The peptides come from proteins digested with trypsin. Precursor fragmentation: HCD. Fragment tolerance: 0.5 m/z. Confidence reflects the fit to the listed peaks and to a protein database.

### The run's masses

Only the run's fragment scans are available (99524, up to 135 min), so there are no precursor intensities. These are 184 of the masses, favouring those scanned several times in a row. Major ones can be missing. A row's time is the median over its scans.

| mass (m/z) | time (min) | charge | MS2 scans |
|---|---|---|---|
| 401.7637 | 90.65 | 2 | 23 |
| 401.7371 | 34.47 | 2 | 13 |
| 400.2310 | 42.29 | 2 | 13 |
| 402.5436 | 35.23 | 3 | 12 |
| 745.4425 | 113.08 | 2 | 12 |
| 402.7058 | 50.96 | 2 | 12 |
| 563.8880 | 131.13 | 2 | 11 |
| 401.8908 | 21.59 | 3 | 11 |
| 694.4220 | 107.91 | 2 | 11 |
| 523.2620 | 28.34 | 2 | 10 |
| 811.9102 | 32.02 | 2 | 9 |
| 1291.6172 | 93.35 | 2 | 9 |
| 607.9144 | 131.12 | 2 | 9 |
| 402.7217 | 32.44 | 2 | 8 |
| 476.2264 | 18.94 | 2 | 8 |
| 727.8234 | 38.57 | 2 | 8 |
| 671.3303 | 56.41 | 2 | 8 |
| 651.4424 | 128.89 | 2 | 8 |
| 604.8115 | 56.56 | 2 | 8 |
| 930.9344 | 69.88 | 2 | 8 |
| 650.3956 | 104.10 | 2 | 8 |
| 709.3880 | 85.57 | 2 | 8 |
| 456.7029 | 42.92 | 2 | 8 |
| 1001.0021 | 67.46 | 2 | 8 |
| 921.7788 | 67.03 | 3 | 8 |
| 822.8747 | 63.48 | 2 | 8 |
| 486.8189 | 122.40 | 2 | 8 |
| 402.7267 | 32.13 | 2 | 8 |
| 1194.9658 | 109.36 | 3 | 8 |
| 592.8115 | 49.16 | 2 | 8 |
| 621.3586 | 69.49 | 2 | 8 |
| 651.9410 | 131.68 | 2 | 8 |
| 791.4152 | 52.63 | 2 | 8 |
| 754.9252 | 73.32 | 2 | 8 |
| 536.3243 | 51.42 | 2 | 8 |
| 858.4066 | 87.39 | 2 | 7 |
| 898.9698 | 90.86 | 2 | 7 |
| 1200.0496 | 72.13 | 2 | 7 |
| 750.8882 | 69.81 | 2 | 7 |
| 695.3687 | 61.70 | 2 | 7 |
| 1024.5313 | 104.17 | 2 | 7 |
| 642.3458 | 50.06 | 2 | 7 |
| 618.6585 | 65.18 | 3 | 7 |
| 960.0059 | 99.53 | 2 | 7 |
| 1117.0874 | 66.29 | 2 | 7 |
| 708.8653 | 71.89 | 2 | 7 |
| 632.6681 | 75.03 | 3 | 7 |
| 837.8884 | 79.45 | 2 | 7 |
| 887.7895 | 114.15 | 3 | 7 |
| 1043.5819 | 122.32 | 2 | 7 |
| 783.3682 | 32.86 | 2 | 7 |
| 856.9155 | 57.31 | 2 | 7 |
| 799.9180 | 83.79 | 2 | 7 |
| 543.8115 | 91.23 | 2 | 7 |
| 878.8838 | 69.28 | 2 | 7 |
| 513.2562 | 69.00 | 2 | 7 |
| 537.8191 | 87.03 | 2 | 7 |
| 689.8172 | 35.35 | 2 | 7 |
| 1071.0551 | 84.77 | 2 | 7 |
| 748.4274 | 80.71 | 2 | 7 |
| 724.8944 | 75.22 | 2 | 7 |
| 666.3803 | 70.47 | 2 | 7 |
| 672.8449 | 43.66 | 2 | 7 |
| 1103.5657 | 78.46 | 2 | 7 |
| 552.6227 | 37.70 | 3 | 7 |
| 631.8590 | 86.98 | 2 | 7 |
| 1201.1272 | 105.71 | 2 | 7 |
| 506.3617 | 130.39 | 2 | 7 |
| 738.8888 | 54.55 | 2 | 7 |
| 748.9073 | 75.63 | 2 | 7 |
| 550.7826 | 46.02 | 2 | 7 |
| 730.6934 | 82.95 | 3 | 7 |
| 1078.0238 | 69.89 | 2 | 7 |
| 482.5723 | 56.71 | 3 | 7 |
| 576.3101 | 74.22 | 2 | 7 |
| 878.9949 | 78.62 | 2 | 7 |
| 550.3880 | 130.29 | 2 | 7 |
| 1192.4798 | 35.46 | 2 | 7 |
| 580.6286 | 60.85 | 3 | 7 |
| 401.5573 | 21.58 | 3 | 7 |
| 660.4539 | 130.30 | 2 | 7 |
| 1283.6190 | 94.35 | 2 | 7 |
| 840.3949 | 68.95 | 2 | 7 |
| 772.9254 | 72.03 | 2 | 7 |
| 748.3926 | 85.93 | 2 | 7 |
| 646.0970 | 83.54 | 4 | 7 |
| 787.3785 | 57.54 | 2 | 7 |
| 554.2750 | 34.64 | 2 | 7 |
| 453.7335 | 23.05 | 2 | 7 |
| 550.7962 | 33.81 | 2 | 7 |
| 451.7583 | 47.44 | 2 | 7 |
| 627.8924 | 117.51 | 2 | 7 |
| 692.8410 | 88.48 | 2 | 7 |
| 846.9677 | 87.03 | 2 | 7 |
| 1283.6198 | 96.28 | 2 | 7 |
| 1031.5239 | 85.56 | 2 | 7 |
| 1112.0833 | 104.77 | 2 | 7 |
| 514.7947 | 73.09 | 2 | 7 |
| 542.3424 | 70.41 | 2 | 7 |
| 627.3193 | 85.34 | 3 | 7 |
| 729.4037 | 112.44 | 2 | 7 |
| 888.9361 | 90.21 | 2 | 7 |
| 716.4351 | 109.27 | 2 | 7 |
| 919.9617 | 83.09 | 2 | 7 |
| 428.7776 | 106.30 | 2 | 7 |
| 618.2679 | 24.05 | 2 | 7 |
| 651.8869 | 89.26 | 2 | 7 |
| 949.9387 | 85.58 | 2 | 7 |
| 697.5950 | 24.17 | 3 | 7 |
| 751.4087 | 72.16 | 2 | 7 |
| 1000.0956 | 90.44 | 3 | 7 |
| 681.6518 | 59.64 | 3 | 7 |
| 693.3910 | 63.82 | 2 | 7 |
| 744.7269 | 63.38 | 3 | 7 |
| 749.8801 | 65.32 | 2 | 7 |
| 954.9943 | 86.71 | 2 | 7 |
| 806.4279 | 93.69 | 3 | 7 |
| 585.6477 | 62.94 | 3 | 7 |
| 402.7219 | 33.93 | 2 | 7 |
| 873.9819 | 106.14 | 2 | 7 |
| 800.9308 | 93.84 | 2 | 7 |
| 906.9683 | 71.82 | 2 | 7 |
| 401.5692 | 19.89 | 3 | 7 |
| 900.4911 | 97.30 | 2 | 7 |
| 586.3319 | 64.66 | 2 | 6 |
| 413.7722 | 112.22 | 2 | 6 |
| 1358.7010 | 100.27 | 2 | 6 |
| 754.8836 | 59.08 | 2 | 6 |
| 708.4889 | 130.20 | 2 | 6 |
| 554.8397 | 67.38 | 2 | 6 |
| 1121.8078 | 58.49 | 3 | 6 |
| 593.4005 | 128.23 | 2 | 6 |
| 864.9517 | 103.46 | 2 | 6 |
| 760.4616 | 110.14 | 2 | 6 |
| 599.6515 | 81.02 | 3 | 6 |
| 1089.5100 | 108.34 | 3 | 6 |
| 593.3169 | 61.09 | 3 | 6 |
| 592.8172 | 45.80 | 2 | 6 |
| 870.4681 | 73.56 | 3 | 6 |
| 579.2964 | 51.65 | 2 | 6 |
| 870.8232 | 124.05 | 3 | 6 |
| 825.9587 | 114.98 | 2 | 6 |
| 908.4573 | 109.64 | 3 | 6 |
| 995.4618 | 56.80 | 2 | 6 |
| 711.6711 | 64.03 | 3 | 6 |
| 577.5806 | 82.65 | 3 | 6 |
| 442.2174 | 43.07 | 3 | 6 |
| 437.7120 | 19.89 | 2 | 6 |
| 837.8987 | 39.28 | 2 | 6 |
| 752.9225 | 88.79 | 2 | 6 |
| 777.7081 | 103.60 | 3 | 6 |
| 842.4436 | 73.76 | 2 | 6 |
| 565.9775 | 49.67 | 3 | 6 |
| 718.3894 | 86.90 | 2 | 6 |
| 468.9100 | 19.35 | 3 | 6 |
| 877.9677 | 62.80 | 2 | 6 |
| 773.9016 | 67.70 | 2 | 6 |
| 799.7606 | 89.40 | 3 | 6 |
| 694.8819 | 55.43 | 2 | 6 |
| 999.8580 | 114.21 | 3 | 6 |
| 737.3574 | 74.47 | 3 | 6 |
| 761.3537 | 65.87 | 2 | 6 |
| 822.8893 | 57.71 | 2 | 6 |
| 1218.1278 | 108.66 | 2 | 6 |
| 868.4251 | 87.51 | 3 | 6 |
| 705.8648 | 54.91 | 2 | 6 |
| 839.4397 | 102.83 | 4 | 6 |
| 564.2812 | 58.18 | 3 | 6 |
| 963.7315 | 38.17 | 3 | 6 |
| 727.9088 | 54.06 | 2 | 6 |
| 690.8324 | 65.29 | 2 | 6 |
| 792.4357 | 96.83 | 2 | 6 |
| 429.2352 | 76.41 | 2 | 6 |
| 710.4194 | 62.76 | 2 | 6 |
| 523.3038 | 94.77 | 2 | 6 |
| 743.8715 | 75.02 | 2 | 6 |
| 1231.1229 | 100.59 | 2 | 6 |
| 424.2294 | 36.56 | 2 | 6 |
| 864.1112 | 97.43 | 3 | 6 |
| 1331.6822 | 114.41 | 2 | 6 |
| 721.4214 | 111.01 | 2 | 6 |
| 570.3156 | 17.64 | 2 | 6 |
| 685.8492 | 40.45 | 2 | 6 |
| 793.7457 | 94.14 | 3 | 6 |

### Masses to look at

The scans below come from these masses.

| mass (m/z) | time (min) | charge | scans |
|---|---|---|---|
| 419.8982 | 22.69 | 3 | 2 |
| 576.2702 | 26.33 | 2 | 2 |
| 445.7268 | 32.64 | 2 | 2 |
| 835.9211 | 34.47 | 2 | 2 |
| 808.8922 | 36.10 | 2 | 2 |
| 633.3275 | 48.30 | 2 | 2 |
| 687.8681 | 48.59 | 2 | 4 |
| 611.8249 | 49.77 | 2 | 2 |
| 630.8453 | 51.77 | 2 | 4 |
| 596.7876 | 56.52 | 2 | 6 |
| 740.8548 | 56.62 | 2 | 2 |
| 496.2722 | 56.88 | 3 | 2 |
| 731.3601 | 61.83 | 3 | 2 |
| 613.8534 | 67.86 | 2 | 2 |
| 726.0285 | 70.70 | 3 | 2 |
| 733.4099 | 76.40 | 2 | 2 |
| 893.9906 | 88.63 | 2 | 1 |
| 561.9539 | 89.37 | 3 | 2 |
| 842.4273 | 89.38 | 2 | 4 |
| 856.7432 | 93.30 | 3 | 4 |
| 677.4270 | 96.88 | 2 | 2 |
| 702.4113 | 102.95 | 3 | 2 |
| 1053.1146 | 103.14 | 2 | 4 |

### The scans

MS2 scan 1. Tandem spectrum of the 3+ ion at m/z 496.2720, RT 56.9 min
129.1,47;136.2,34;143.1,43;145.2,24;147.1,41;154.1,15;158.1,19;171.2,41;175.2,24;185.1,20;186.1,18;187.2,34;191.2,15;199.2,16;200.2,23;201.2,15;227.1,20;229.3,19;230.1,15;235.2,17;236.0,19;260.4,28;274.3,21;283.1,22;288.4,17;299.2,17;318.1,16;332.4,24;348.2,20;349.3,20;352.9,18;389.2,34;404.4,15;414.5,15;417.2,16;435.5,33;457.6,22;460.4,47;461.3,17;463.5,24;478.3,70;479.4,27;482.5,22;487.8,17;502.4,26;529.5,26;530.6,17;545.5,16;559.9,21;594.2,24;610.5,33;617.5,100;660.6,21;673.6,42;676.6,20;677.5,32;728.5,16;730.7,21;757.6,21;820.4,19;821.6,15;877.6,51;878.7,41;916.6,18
Suggested sequence: AGAKPANFLDIGGGAK, probability 0.99
Identified fragments: 129.1 = b2, 147.1 = y1, 200.2 = b3, 332.4 = y4, 389.2 = y5, 478.3 = b6-H2O, 479.4 = b6-H2O 13C, 502.4 = y6, 610.5 = b7, 617.5 = y7, 757.6 = b8, 877.6 = y9

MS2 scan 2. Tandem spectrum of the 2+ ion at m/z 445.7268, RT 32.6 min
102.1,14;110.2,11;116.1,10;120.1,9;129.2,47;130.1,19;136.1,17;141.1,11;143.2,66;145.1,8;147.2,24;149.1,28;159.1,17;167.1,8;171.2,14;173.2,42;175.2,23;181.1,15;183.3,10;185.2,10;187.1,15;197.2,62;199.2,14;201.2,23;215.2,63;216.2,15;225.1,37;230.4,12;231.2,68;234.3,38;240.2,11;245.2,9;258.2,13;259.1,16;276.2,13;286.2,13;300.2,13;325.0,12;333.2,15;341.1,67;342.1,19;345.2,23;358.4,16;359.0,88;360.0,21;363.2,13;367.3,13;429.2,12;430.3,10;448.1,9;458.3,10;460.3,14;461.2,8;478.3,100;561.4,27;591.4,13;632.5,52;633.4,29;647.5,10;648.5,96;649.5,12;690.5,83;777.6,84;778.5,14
Suggested sequence: ELGIDESK, probability 0.99
Identified fragments: 102.1 = a1, 129.2 = y1-H2O, 147.2 = y1, 215.2 = a2, 225.1 = b2-H2O, 234.3 = y2, 300.2 = b3, 345.2 = y3-H2O, 363.2 = y3, 460.3 = y4-H2O, 478.3 = y4, 591.4 = y5, 648.5 = y6, 649.5 = y6 13C

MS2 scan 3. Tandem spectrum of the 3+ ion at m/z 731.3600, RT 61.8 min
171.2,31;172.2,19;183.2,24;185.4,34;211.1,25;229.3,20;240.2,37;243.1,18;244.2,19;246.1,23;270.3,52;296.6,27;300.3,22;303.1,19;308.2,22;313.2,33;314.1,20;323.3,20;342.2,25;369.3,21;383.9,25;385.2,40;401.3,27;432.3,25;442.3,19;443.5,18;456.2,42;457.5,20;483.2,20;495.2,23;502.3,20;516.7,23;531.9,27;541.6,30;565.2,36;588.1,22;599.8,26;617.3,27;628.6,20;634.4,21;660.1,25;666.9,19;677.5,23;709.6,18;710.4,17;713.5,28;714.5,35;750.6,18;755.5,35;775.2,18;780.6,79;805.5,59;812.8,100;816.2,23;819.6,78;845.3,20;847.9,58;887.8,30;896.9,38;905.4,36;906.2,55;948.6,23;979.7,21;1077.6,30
Suggested sequence: LGVIDAPGDDYEKGQM(ox)QLAR, probability 0.99
Identified fragments: 171.2 = b2, 246.1 = y2, 270.3 = b3, 342.2 = y3-NH3, 634.4 = y5, 812.8 = y14(2+), 819.6 = y7, 847.9 = y15(2+), 905.4 = y16(2+)

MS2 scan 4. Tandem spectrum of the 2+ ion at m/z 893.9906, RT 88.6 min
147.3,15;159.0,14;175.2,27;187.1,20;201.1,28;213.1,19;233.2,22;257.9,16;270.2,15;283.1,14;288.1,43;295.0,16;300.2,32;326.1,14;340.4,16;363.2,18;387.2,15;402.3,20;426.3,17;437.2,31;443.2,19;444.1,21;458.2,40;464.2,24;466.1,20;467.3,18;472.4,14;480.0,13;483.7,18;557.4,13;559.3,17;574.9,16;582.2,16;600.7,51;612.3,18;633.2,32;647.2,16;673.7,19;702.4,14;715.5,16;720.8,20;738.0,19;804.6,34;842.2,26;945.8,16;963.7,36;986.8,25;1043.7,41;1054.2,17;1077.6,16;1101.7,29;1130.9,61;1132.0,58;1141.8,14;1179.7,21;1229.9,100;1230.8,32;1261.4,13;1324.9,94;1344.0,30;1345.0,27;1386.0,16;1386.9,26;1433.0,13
Suggested sequence: TGELGVVSGTGIDNVLVR selected as M+1, probability 0.99
Identified fragments: 159.0 = b2, 175.2 = y1, 270.2 = b3-H2O, 288.1 = b3, 387.2 = y3, 458.2 = b5, 557.4 = b6, 600.7 = y5, 715.5 = y6, 986.8 = y9, 1043.7 = y10, 1130.9 = y11, 1229.9 = y12, 1230.8 = y12 13C, 1386.0 = y14

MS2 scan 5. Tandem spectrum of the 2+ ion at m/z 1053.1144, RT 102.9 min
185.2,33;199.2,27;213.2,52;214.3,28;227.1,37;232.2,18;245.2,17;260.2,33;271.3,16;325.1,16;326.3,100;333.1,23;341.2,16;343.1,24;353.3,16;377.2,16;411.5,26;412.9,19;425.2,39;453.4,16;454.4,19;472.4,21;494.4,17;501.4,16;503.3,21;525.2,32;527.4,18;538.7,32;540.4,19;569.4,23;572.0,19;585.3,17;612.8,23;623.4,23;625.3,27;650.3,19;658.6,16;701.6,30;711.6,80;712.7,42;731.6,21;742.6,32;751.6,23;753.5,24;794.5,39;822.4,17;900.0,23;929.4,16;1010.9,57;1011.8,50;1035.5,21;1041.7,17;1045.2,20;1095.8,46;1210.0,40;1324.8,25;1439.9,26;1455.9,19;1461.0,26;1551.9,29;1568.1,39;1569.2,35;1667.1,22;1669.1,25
Suggested sequence: IVLLVQDDQAPTTPLLQIK, probability 0.99
Identified fragments: 185.2 = a2, 213.2 = b2, 260.2 = y2, 326.3 = b3, 411.5 = a4, 501.4 = y4, 538.7 = b5, 711.6 = y6, 712.7 = y6 13C, 753.5 = a7, 1010.9 = y9, 1095.8 = b10, 1210.0 = y11, 1324.8 = y12, 1439.9 = y13, 1568.1 = y14, 1569.2 = y14 13C, 1667.1 = y15

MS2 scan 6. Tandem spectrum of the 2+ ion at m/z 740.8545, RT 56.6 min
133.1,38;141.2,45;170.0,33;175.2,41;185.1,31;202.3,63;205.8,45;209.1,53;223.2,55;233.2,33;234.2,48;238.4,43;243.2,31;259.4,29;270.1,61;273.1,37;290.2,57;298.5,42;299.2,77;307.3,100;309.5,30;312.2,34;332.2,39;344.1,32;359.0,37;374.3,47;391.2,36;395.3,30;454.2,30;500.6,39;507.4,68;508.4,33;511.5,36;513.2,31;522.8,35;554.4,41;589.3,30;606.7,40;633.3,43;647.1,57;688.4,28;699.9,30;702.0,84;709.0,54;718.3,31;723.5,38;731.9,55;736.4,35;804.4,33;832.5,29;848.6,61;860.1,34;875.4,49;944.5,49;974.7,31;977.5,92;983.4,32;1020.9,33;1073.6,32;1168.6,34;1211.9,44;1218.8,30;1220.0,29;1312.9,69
Suggested sequence: PATSM(ox)EELVSLC(cam)K, probability 0.99
Identified fragments: 141.2 = a2, 270.1 = b3, 307.3 = y2, 507.4 = y4, 589.3 = y5-NH3, 606.7 = y10(2+) or y5, 633.3 = b6, 731.9 = parent-H2O(2+), 848.6 = y7, 875.4 = b8, 974.7 = b9, 977.5 = y8, 1211.9 = y10, 1312.9 = y11

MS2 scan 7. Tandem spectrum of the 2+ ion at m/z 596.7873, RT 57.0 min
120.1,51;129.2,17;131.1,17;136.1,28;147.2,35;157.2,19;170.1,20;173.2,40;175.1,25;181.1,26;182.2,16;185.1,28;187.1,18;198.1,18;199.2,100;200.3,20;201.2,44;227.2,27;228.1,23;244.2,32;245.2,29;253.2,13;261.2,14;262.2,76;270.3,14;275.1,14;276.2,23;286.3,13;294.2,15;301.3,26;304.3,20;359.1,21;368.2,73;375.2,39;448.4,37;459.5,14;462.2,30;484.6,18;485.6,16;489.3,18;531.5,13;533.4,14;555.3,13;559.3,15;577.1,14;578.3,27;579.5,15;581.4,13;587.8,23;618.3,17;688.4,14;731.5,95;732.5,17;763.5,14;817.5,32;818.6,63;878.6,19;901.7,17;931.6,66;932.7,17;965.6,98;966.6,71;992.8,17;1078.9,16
Suggested sequence: NM(ox)LSPADFGPK, probability 0.99
Identified fragments: 120.1 = imm(F), 129.2 = y1-H2O, 147.2 = y1, 227.2 = y2-NH3, 244.2 = y2 or b2-H2O, 262.2 = b2, 301.3 = y3, 375.2 = b3, 448.4 = y4, 462.2 = b4, 559.3 = b5, 587.8 = parent-H2O(2+), 731.5 = y7, 732.5 = y7 13C, 818.6 = y8, 931.6 = y9, 932.7 = y9 13C, 1078.9 = y10

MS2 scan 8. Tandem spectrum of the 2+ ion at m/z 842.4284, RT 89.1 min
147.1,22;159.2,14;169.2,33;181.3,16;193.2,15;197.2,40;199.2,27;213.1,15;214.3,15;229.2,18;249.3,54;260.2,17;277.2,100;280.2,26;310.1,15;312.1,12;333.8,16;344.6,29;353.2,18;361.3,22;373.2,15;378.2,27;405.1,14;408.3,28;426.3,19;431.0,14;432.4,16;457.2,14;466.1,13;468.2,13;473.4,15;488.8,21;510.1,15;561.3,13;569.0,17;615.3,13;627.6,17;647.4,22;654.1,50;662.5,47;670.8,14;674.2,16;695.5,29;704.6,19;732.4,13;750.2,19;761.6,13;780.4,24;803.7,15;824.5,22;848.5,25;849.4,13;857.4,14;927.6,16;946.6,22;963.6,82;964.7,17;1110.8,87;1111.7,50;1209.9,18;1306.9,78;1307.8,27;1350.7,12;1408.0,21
Suggested sequence: FETPVFDSVTEATIK, probability 0.99
Identified fragments: 147.1 = y1, 249.3 = a2, 260.2 = y2, 277.2 = b2, 361.3 = y3, 378.2 = b3, 432.4 = y4, 457.2 = b4-H2O, 561.3 = y5, 654.1 = y12(2+), 662.5 = y6, 704.6 = y13(2+), 761.6 = y7, 848.5 = y8, 849.4 = y8 13C, 946.6 = y9-NH3, 963.6 = y9, 964.7 = y9 13C, 1110.8 = y10, 1111.7 = y10 13C, 1209.9 = y11, 1306.9 = y12, 1307.8 = y12 13C, 1408.0 = y13

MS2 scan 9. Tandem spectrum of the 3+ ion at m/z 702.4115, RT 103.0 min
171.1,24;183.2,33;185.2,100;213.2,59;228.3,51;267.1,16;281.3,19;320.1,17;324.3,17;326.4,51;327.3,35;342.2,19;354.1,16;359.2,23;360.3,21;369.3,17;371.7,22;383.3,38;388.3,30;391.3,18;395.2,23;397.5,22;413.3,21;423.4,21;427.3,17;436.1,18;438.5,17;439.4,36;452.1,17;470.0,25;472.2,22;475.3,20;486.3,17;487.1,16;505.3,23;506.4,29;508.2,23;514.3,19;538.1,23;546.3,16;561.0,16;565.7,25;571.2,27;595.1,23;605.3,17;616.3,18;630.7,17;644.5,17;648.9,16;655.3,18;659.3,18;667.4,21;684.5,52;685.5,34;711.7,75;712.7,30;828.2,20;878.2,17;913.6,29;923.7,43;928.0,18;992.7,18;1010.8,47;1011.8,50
The same neutral mass as scan 5, in a different charge state and at about the same time. Shared peaks include scan 5's b2, b3, y6 and y9.
Suggested sequence: IVLLVQDDQAPTTPLLQIK, probability 0.99
Identified fragments: 185.2 = a2, 213.2 = b2, 326.4 = b3, 388.3 = y3, 439.4 = b4, 711.7 = y6, 712.7 = y6 13C, 913.6 = y8, 923.7 = b17(2+), 992.7 = y9-H2O, 1010.8 = y9

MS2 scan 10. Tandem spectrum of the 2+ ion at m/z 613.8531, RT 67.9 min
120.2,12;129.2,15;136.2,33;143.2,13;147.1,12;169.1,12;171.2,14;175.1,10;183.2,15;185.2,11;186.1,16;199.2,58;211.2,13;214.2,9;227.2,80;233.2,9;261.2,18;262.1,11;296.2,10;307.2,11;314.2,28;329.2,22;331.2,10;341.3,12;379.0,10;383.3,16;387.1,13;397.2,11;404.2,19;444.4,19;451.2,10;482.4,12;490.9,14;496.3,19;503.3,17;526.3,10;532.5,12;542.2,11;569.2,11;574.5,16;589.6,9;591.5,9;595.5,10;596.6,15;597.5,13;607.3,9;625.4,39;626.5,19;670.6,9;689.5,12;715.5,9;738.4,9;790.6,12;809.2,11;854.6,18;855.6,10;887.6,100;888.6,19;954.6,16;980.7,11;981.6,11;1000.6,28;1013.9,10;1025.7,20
Suggested sequence: LLLPTDAVAADK, probability 0.99
Identified fragments: 129.2 = y1-H2O, 147.1 = y1, 199.2 = a2, 227.2 = b2, 262.1 = y2, 404.2 = y4, 444.4 = y9(2+), 503.3 = y5, 574.5 = y6, 625.4 = a6, 689.5 = y7, 790.6 = y8, 887.6 = y9, 888.6 = y9 13C, 1000.6 = y10

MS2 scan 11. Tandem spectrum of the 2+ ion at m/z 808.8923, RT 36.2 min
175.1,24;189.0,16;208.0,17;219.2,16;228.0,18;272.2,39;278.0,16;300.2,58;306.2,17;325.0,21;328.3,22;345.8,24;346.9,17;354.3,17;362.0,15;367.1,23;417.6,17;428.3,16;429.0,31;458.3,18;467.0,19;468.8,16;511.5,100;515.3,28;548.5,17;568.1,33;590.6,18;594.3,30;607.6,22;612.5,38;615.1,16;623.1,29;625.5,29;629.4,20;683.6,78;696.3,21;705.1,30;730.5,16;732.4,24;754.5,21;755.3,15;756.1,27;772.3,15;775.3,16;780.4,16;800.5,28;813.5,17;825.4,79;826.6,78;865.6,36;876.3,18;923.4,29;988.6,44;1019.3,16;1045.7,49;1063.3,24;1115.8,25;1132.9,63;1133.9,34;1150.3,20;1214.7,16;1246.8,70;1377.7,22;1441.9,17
Suggested sequence: GAGNANSGYAAATPAAPR, probability 0.99
Identified fragments: 175.1 = y1, 272.2 = y2, 300.2 = b4, 354.3 = b5-NH3, 511.5 = y5, 612.5 = y6, 629.4 = b8, 683.6 = y7, 754.5 = y8, 775.3 = b9-NH3, 780.4 = y17(2+), 825.4 = y9, 988.6 = y10, 1045.7 = y11, 1132.9 = y12, 1133.9 = y12 13C, 1246.8 = y13

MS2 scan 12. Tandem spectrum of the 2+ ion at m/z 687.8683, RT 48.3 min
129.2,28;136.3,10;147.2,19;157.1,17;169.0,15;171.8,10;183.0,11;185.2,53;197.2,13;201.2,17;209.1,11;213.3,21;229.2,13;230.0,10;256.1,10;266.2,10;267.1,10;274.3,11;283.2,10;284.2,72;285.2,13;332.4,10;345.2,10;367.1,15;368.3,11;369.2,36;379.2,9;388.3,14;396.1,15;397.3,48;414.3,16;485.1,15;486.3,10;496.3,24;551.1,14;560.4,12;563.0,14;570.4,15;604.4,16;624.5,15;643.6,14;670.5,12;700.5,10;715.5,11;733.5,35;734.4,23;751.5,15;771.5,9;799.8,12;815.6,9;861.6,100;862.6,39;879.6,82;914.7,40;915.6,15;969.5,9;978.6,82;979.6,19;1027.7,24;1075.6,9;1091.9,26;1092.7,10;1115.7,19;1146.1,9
Suggested sequence: SPVIVQM(ox)SEGAIK, probability 0.99
Identified fragments: 129.2 = y1-H2O, 147.2 = y1, 157.1 = a2, 185.2 = b2, 256.1 = a3, 266.2 = b3-H2O, 284.2 = b3, 388.3 = y4, 397.3 = b4, 496.3 = b5, 604.4 = y6, 624.5 = b6, 751.5 = y7, 771.5 = b7, 879.6 = y8, 969.5 = b9-H2O, 978.6 = y9, 979.6 = y9 13C, 1115.7 = b11

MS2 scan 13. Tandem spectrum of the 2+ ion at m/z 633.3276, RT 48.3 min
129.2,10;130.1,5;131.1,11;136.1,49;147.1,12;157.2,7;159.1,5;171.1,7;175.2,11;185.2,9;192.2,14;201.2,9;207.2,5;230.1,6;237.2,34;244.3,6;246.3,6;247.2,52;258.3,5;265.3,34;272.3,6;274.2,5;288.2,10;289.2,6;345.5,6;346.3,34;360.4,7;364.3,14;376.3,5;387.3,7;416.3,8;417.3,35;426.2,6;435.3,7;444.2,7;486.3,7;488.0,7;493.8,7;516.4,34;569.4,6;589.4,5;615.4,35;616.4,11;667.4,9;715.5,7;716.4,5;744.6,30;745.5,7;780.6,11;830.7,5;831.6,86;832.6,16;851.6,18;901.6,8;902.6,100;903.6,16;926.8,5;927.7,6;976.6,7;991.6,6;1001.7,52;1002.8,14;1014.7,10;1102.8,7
Suggested sequence: YTVASEVVGANR, probability 0.99
Identified fragments: 157.2 = y1-H2O, 175.2 = y1, 237.2 = a2, 247.2 = b2-H2O, 265.3 = b2, 272.3 = y2-NH3, 346.3 = b3-H2O, 360.4 = y3, 364.3 = b3, 416.3 = y8(2+), 417.3 = y4, 435.3 = b4, 516.4 = y5, 615.4 = y6, 616.4 = y6 13C, 744.6 = y7, 745.5 = y7 13C, 831.6 = y8, 832.6 = y8 13C, 902.6 = y9, 903.6 = y9 13C, 1001.7 = y10, 1002.8 = y10 13C, 1102.8 = y11

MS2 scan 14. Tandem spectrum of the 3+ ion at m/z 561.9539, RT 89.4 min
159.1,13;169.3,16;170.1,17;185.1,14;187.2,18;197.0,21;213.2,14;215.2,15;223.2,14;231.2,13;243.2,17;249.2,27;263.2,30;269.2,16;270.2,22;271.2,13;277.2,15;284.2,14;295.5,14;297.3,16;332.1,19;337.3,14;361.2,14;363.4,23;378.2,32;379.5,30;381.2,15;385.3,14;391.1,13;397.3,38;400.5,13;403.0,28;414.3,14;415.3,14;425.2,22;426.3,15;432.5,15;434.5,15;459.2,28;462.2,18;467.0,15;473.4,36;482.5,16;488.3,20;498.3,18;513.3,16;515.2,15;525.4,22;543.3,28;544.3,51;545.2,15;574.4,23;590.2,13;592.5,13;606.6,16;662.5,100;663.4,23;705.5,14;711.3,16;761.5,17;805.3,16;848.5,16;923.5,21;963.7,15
The same neutral mass as scan 8, in a different charge state and at about the same time. Recurring here: that scan's b2, b3, y3, y4, y7, y8 and y9.
Suggested sequence: FETPVFDSVTEATIK, probability 0.99
Identified fragments: 243.2 = y2-NH3, 249.2 = a2, 277.2 = b2, 361.2 = y3, 378.2 = b3, 381.2 = y7(2+), 425.2 = y8(2+), 432.5 = y4, 462.2 = b8(2+), 473.4 = y9-H2O(2+), 482.5 = y9(2+), 544.3 = y5-NH3, 545.2 = y5-NH3 13C, 574.4 = b5, 662.5 = y6 or b12(2+), 761.5 = y7, 848.5 = y8, 923.5 = b8, 963.7 = y9

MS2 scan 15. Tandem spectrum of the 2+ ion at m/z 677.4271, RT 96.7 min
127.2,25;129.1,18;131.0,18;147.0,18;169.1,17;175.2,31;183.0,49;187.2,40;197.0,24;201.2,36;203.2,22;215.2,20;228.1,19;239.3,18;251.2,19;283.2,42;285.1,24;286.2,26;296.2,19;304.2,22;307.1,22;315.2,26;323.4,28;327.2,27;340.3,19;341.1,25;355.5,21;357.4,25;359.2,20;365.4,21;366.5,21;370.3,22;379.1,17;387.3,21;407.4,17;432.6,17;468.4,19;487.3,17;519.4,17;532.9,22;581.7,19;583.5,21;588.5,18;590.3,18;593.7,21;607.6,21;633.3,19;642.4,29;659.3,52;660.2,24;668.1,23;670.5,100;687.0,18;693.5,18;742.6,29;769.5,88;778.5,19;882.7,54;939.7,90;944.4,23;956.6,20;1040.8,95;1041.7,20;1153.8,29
Suggested sequence: VTLTGIVPTALIR, probability 0.99
Identified fragments: 175.2 = y1, 201.2 = b2, 296.2 = b3-H2O, 387.3 = a4, 670.5 = y6, 769.5 = y7, 882.7 = y8, 939.7 = y9, 1040.8 = y10, 1041.7 = y10 13C, 1153.8 = y11

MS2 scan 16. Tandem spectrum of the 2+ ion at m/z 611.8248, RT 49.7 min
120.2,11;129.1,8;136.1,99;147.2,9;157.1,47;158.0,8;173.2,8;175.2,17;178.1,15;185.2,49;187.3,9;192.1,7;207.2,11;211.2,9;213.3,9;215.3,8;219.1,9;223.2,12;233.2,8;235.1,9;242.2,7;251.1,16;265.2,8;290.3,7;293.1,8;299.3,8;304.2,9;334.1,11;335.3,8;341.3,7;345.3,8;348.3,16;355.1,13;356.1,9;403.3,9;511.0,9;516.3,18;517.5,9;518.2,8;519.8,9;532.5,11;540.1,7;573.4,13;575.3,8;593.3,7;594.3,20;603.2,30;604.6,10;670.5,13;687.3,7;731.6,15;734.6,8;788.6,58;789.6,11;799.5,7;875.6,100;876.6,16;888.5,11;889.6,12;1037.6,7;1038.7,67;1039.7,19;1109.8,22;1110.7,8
Suggested sequence: LAYSGQSIVER, probability 0.99
Identified fragments: 136.1 = imm(Y), 157.1 = a2 or y1-H2O, 175.2 = y1, 185.2 = b2, 304.2 = y2, 348.3 = b3, 403.3 = y3, 516.3 = y4, 519.8 = y9(2+), 603.2 = parent-H2O(2+), 731.6 = y6, 788.6 = y7, 789.6 = y7 13C, 875.6 = y8, 876.6 = y8 13C, 1038.7 = y9, 1039.7 = y9 13C, 1109.8 = y10, 1110.7 = y10 13C

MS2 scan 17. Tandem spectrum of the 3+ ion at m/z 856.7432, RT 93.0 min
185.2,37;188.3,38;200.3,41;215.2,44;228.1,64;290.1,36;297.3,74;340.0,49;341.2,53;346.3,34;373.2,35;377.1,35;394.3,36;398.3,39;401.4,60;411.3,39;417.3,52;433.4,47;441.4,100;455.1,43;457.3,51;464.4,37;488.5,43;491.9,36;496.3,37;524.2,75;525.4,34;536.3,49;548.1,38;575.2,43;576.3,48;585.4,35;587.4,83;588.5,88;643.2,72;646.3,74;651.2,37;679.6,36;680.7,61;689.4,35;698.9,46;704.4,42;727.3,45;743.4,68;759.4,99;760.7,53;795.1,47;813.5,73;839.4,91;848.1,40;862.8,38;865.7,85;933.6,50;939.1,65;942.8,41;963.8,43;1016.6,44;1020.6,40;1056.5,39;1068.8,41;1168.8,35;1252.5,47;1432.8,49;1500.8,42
Suggested sequence: unidentified

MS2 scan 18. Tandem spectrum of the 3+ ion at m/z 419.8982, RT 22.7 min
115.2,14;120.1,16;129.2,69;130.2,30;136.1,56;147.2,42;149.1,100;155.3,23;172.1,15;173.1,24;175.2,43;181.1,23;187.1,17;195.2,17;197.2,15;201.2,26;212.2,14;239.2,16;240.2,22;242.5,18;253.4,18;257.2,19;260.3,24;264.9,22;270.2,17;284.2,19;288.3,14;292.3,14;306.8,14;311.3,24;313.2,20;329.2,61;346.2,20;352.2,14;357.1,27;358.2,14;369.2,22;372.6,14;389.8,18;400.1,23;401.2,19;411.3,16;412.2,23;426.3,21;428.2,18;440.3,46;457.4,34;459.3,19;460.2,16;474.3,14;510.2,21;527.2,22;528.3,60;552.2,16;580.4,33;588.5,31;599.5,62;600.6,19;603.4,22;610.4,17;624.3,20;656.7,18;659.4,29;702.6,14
Suggested sequence: KAEQAAAEQALK, probability 0.99
Identified fragments: 129.2 = y1-H2O, 147.2 = y1, 260.3 = y2, 264.9 = b5(2+), 311.3 = b3-H2O, 329.2 = b3, 457.4 = b4, 459.3 = y4, 528.3 = b5, 588.5 = y5, 599.5 = b6, 600.6 = b6 13C, 659.4 = y6

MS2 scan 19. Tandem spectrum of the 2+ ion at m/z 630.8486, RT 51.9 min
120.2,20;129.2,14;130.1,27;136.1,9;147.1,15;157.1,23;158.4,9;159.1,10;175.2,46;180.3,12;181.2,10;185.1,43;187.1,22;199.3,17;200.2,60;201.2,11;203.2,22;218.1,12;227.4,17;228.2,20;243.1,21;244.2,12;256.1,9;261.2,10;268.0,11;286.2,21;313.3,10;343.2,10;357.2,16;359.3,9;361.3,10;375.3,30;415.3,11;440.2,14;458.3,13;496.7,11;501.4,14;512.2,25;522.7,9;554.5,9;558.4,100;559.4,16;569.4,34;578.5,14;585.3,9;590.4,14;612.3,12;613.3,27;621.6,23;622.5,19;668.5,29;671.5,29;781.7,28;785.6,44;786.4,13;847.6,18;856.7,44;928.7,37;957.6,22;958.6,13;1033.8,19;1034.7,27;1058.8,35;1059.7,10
Suggested sequence: TTTTANIGAALAR, probability 0.99
Identified fragments: 175.2 = y1 or a2, 185.1 = b2-H2O, 203.2 = b2, 228.2 = y2-H2O, 286.2 = b3-H2O, 359.3 = y3, 458.3 = b5-H2O, 501.4 = y5, 558.4 = y6, 559.4 = y6 13C, 590.4 = b6, 671.5 = y7, 785.6 = y8, 786.4 = y8 13C, 856.7 = y9, 957.6 = y10, 958.6 = y10 13C, 1058.8 = y11, 1059.7 = y11 13C

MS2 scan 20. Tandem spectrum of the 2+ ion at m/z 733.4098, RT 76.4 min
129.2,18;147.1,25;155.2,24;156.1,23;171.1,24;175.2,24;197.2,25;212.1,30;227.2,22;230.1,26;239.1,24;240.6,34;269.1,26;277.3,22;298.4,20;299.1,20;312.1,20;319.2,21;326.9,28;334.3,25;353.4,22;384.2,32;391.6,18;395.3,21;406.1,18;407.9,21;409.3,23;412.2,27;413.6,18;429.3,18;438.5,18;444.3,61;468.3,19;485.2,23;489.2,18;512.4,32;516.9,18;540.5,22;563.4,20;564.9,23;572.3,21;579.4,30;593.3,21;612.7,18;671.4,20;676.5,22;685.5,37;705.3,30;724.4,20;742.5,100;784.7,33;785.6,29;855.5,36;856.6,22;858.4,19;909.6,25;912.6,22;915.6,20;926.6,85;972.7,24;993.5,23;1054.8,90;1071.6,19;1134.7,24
Suggested sequence: LGAGLQALGLQPGDR, probability 0.99
Identified fragments: 171.1 = b2, 175.2 = y1, 299.1 = b4, 412.2 = b5, 444.3 = y4, 512.4 = a6, 540.5 = b6, 572.3 = y5, 593.3 = b7-H2O, 685.5 = y6, 742.5 = y7, 855.5 = y8, 856.6 = y8 13C, 926.6 = y9, 1054.8 = y10

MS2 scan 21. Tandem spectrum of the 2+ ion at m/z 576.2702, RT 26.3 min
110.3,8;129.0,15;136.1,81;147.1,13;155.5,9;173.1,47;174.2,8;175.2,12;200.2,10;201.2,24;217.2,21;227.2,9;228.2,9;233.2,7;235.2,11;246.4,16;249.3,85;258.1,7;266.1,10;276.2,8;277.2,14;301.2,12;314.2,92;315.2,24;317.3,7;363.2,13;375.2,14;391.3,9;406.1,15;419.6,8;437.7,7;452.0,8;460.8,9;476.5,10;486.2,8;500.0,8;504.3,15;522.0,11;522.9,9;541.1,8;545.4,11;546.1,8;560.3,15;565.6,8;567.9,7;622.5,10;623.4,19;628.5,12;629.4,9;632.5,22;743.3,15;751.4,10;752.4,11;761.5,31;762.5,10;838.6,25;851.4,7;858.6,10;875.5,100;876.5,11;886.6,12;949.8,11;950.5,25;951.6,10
Suggested sequence: YLNEQEEAR, probability 0.99
Identified fragments: 175.2 = y1, 228.2 = y2-H2O, 246.4 = y2, 249.3 = a2, 277.2 = b2, 363.2 = a3, 375.2 = y3, 391.3 = b3, 504.3 = y4, 632.5 = y5, 761.5 = y6, 762.5 = y6 13C, 875.5 = y7, 876.5 = y7 13C

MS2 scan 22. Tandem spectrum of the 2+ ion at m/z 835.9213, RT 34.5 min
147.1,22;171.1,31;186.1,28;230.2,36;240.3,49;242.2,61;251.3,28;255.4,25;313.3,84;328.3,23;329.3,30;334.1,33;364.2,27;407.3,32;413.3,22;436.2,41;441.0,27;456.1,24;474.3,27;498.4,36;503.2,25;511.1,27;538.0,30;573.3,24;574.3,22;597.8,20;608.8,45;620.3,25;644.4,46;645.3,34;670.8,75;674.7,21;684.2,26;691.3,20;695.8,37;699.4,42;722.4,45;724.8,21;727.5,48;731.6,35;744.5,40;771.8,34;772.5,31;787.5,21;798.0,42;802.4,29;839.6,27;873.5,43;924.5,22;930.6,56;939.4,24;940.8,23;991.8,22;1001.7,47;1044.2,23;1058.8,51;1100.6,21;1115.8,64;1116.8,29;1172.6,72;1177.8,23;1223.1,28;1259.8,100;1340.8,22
Suggested sequence: AAVAVSGGGAGAASPAAEEK, probability 0.99
Identified fragments: 147.1 = y1, 242.2 = b3, 313.3 = b4, 644.4 = y6, 670.8 = b9, 731.6 = y7, 802.4 = y8, 873.5 = y9, 930.6 = y10, 940.8 = b13, 1001.7 = y11, 1058.8 = y12, 1115.8 = y13, 1116.8 = y13 13C, 1172.6 = y14, 1177.8 = b16-H2O, 1259.8 = y15, 1340.8 = y16-H2O

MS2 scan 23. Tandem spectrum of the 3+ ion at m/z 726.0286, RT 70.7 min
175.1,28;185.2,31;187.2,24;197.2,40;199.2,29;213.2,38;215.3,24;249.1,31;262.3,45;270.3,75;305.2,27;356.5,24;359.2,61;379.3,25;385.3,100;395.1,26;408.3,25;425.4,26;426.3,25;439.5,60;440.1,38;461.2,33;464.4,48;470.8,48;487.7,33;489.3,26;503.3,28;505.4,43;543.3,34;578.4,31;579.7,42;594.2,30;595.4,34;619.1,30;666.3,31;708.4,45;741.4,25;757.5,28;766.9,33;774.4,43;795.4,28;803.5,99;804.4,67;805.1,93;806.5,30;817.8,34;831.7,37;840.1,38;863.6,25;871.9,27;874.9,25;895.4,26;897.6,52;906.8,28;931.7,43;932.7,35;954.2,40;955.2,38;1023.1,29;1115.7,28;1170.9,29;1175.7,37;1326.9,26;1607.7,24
Compared with scan 3, the neutral mass is about 15.99 Da lighter. Recurring here: scan 3's b3. Shifted by that mass, divided by the ion's charge: that scan's y7 to 803.5, y15(2+) to 840.1, y16(2+) to 897.6.
Suggested sequence: LGVIDAPGDDYEKGQMQLAR, probability 0.99
Identified fragments: 175.1 = y1, 270.3 = b3, 359.2 = y3, 487.7 = y4, 666.3 = b7, 795.4 = y14-H2O(2+), 803.5 = y7, 804.4 = y7 13C, 840.1 = y15(2+), 897.6 = y16(2+), 931.7 = y8, 954.2 = y17(2+), 1023.1 = y19-H2O(2+), 1607.7 = y14

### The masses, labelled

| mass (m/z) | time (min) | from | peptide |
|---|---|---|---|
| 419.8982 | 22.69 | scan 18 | KAEQAAAEQALK |
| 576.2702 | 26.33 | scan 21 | YLNEQEEAR |
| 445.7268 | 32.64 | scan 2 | ELGIDESK |
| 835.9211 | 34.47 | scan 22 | AAVAVSGGGAGAASPAAEEK |
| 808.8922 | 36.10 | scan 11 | GAGNANSGYAAATPAAPR |
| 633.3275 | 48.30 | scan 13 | YTVASEVVGANR |
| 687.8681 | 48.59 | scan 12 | SPVIVQM(ox)SEGAIK |
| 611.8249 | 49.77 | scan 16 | LAYSGQSIVER |
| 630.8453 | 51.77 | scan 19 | TTTTANIGAALAR |
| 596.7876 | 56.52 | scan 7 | NM(ox)LSPADFGPK |
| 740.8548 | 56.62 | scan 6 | PATSM(ox)EELVSLC(cam)K |
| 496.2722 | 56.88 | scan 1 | AGAKPANFLDIGGGAK |
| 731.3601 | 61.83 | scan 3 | LGVIDAPGDDYEKGQM(ox)QLAR |
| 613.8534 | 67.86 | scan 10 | LLLPTDAVAADK |
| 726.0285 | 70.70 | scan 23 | LGVIDAPGDDYEKGQMQLAR |
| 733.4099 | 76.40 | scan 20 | LGAGLQALGLQPGDR |
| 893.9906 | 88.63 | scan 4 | TGELGVVSGTGIDNVLVR selected as M+1 |
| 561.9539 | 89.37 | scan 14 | FETPVFDSVTEATIK |
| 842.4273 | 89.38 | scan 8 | FETPVFDSVTEATIK |
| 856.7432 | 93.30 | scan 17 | unassigned |
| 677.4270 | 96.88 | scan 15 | VTLTGIVPTALIR |
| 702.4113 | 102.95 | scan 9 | IVLLVQDDQAPTTPLLQIK |
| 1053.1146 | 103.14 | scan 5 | IVLLVQDDQAPTTPLLQIK |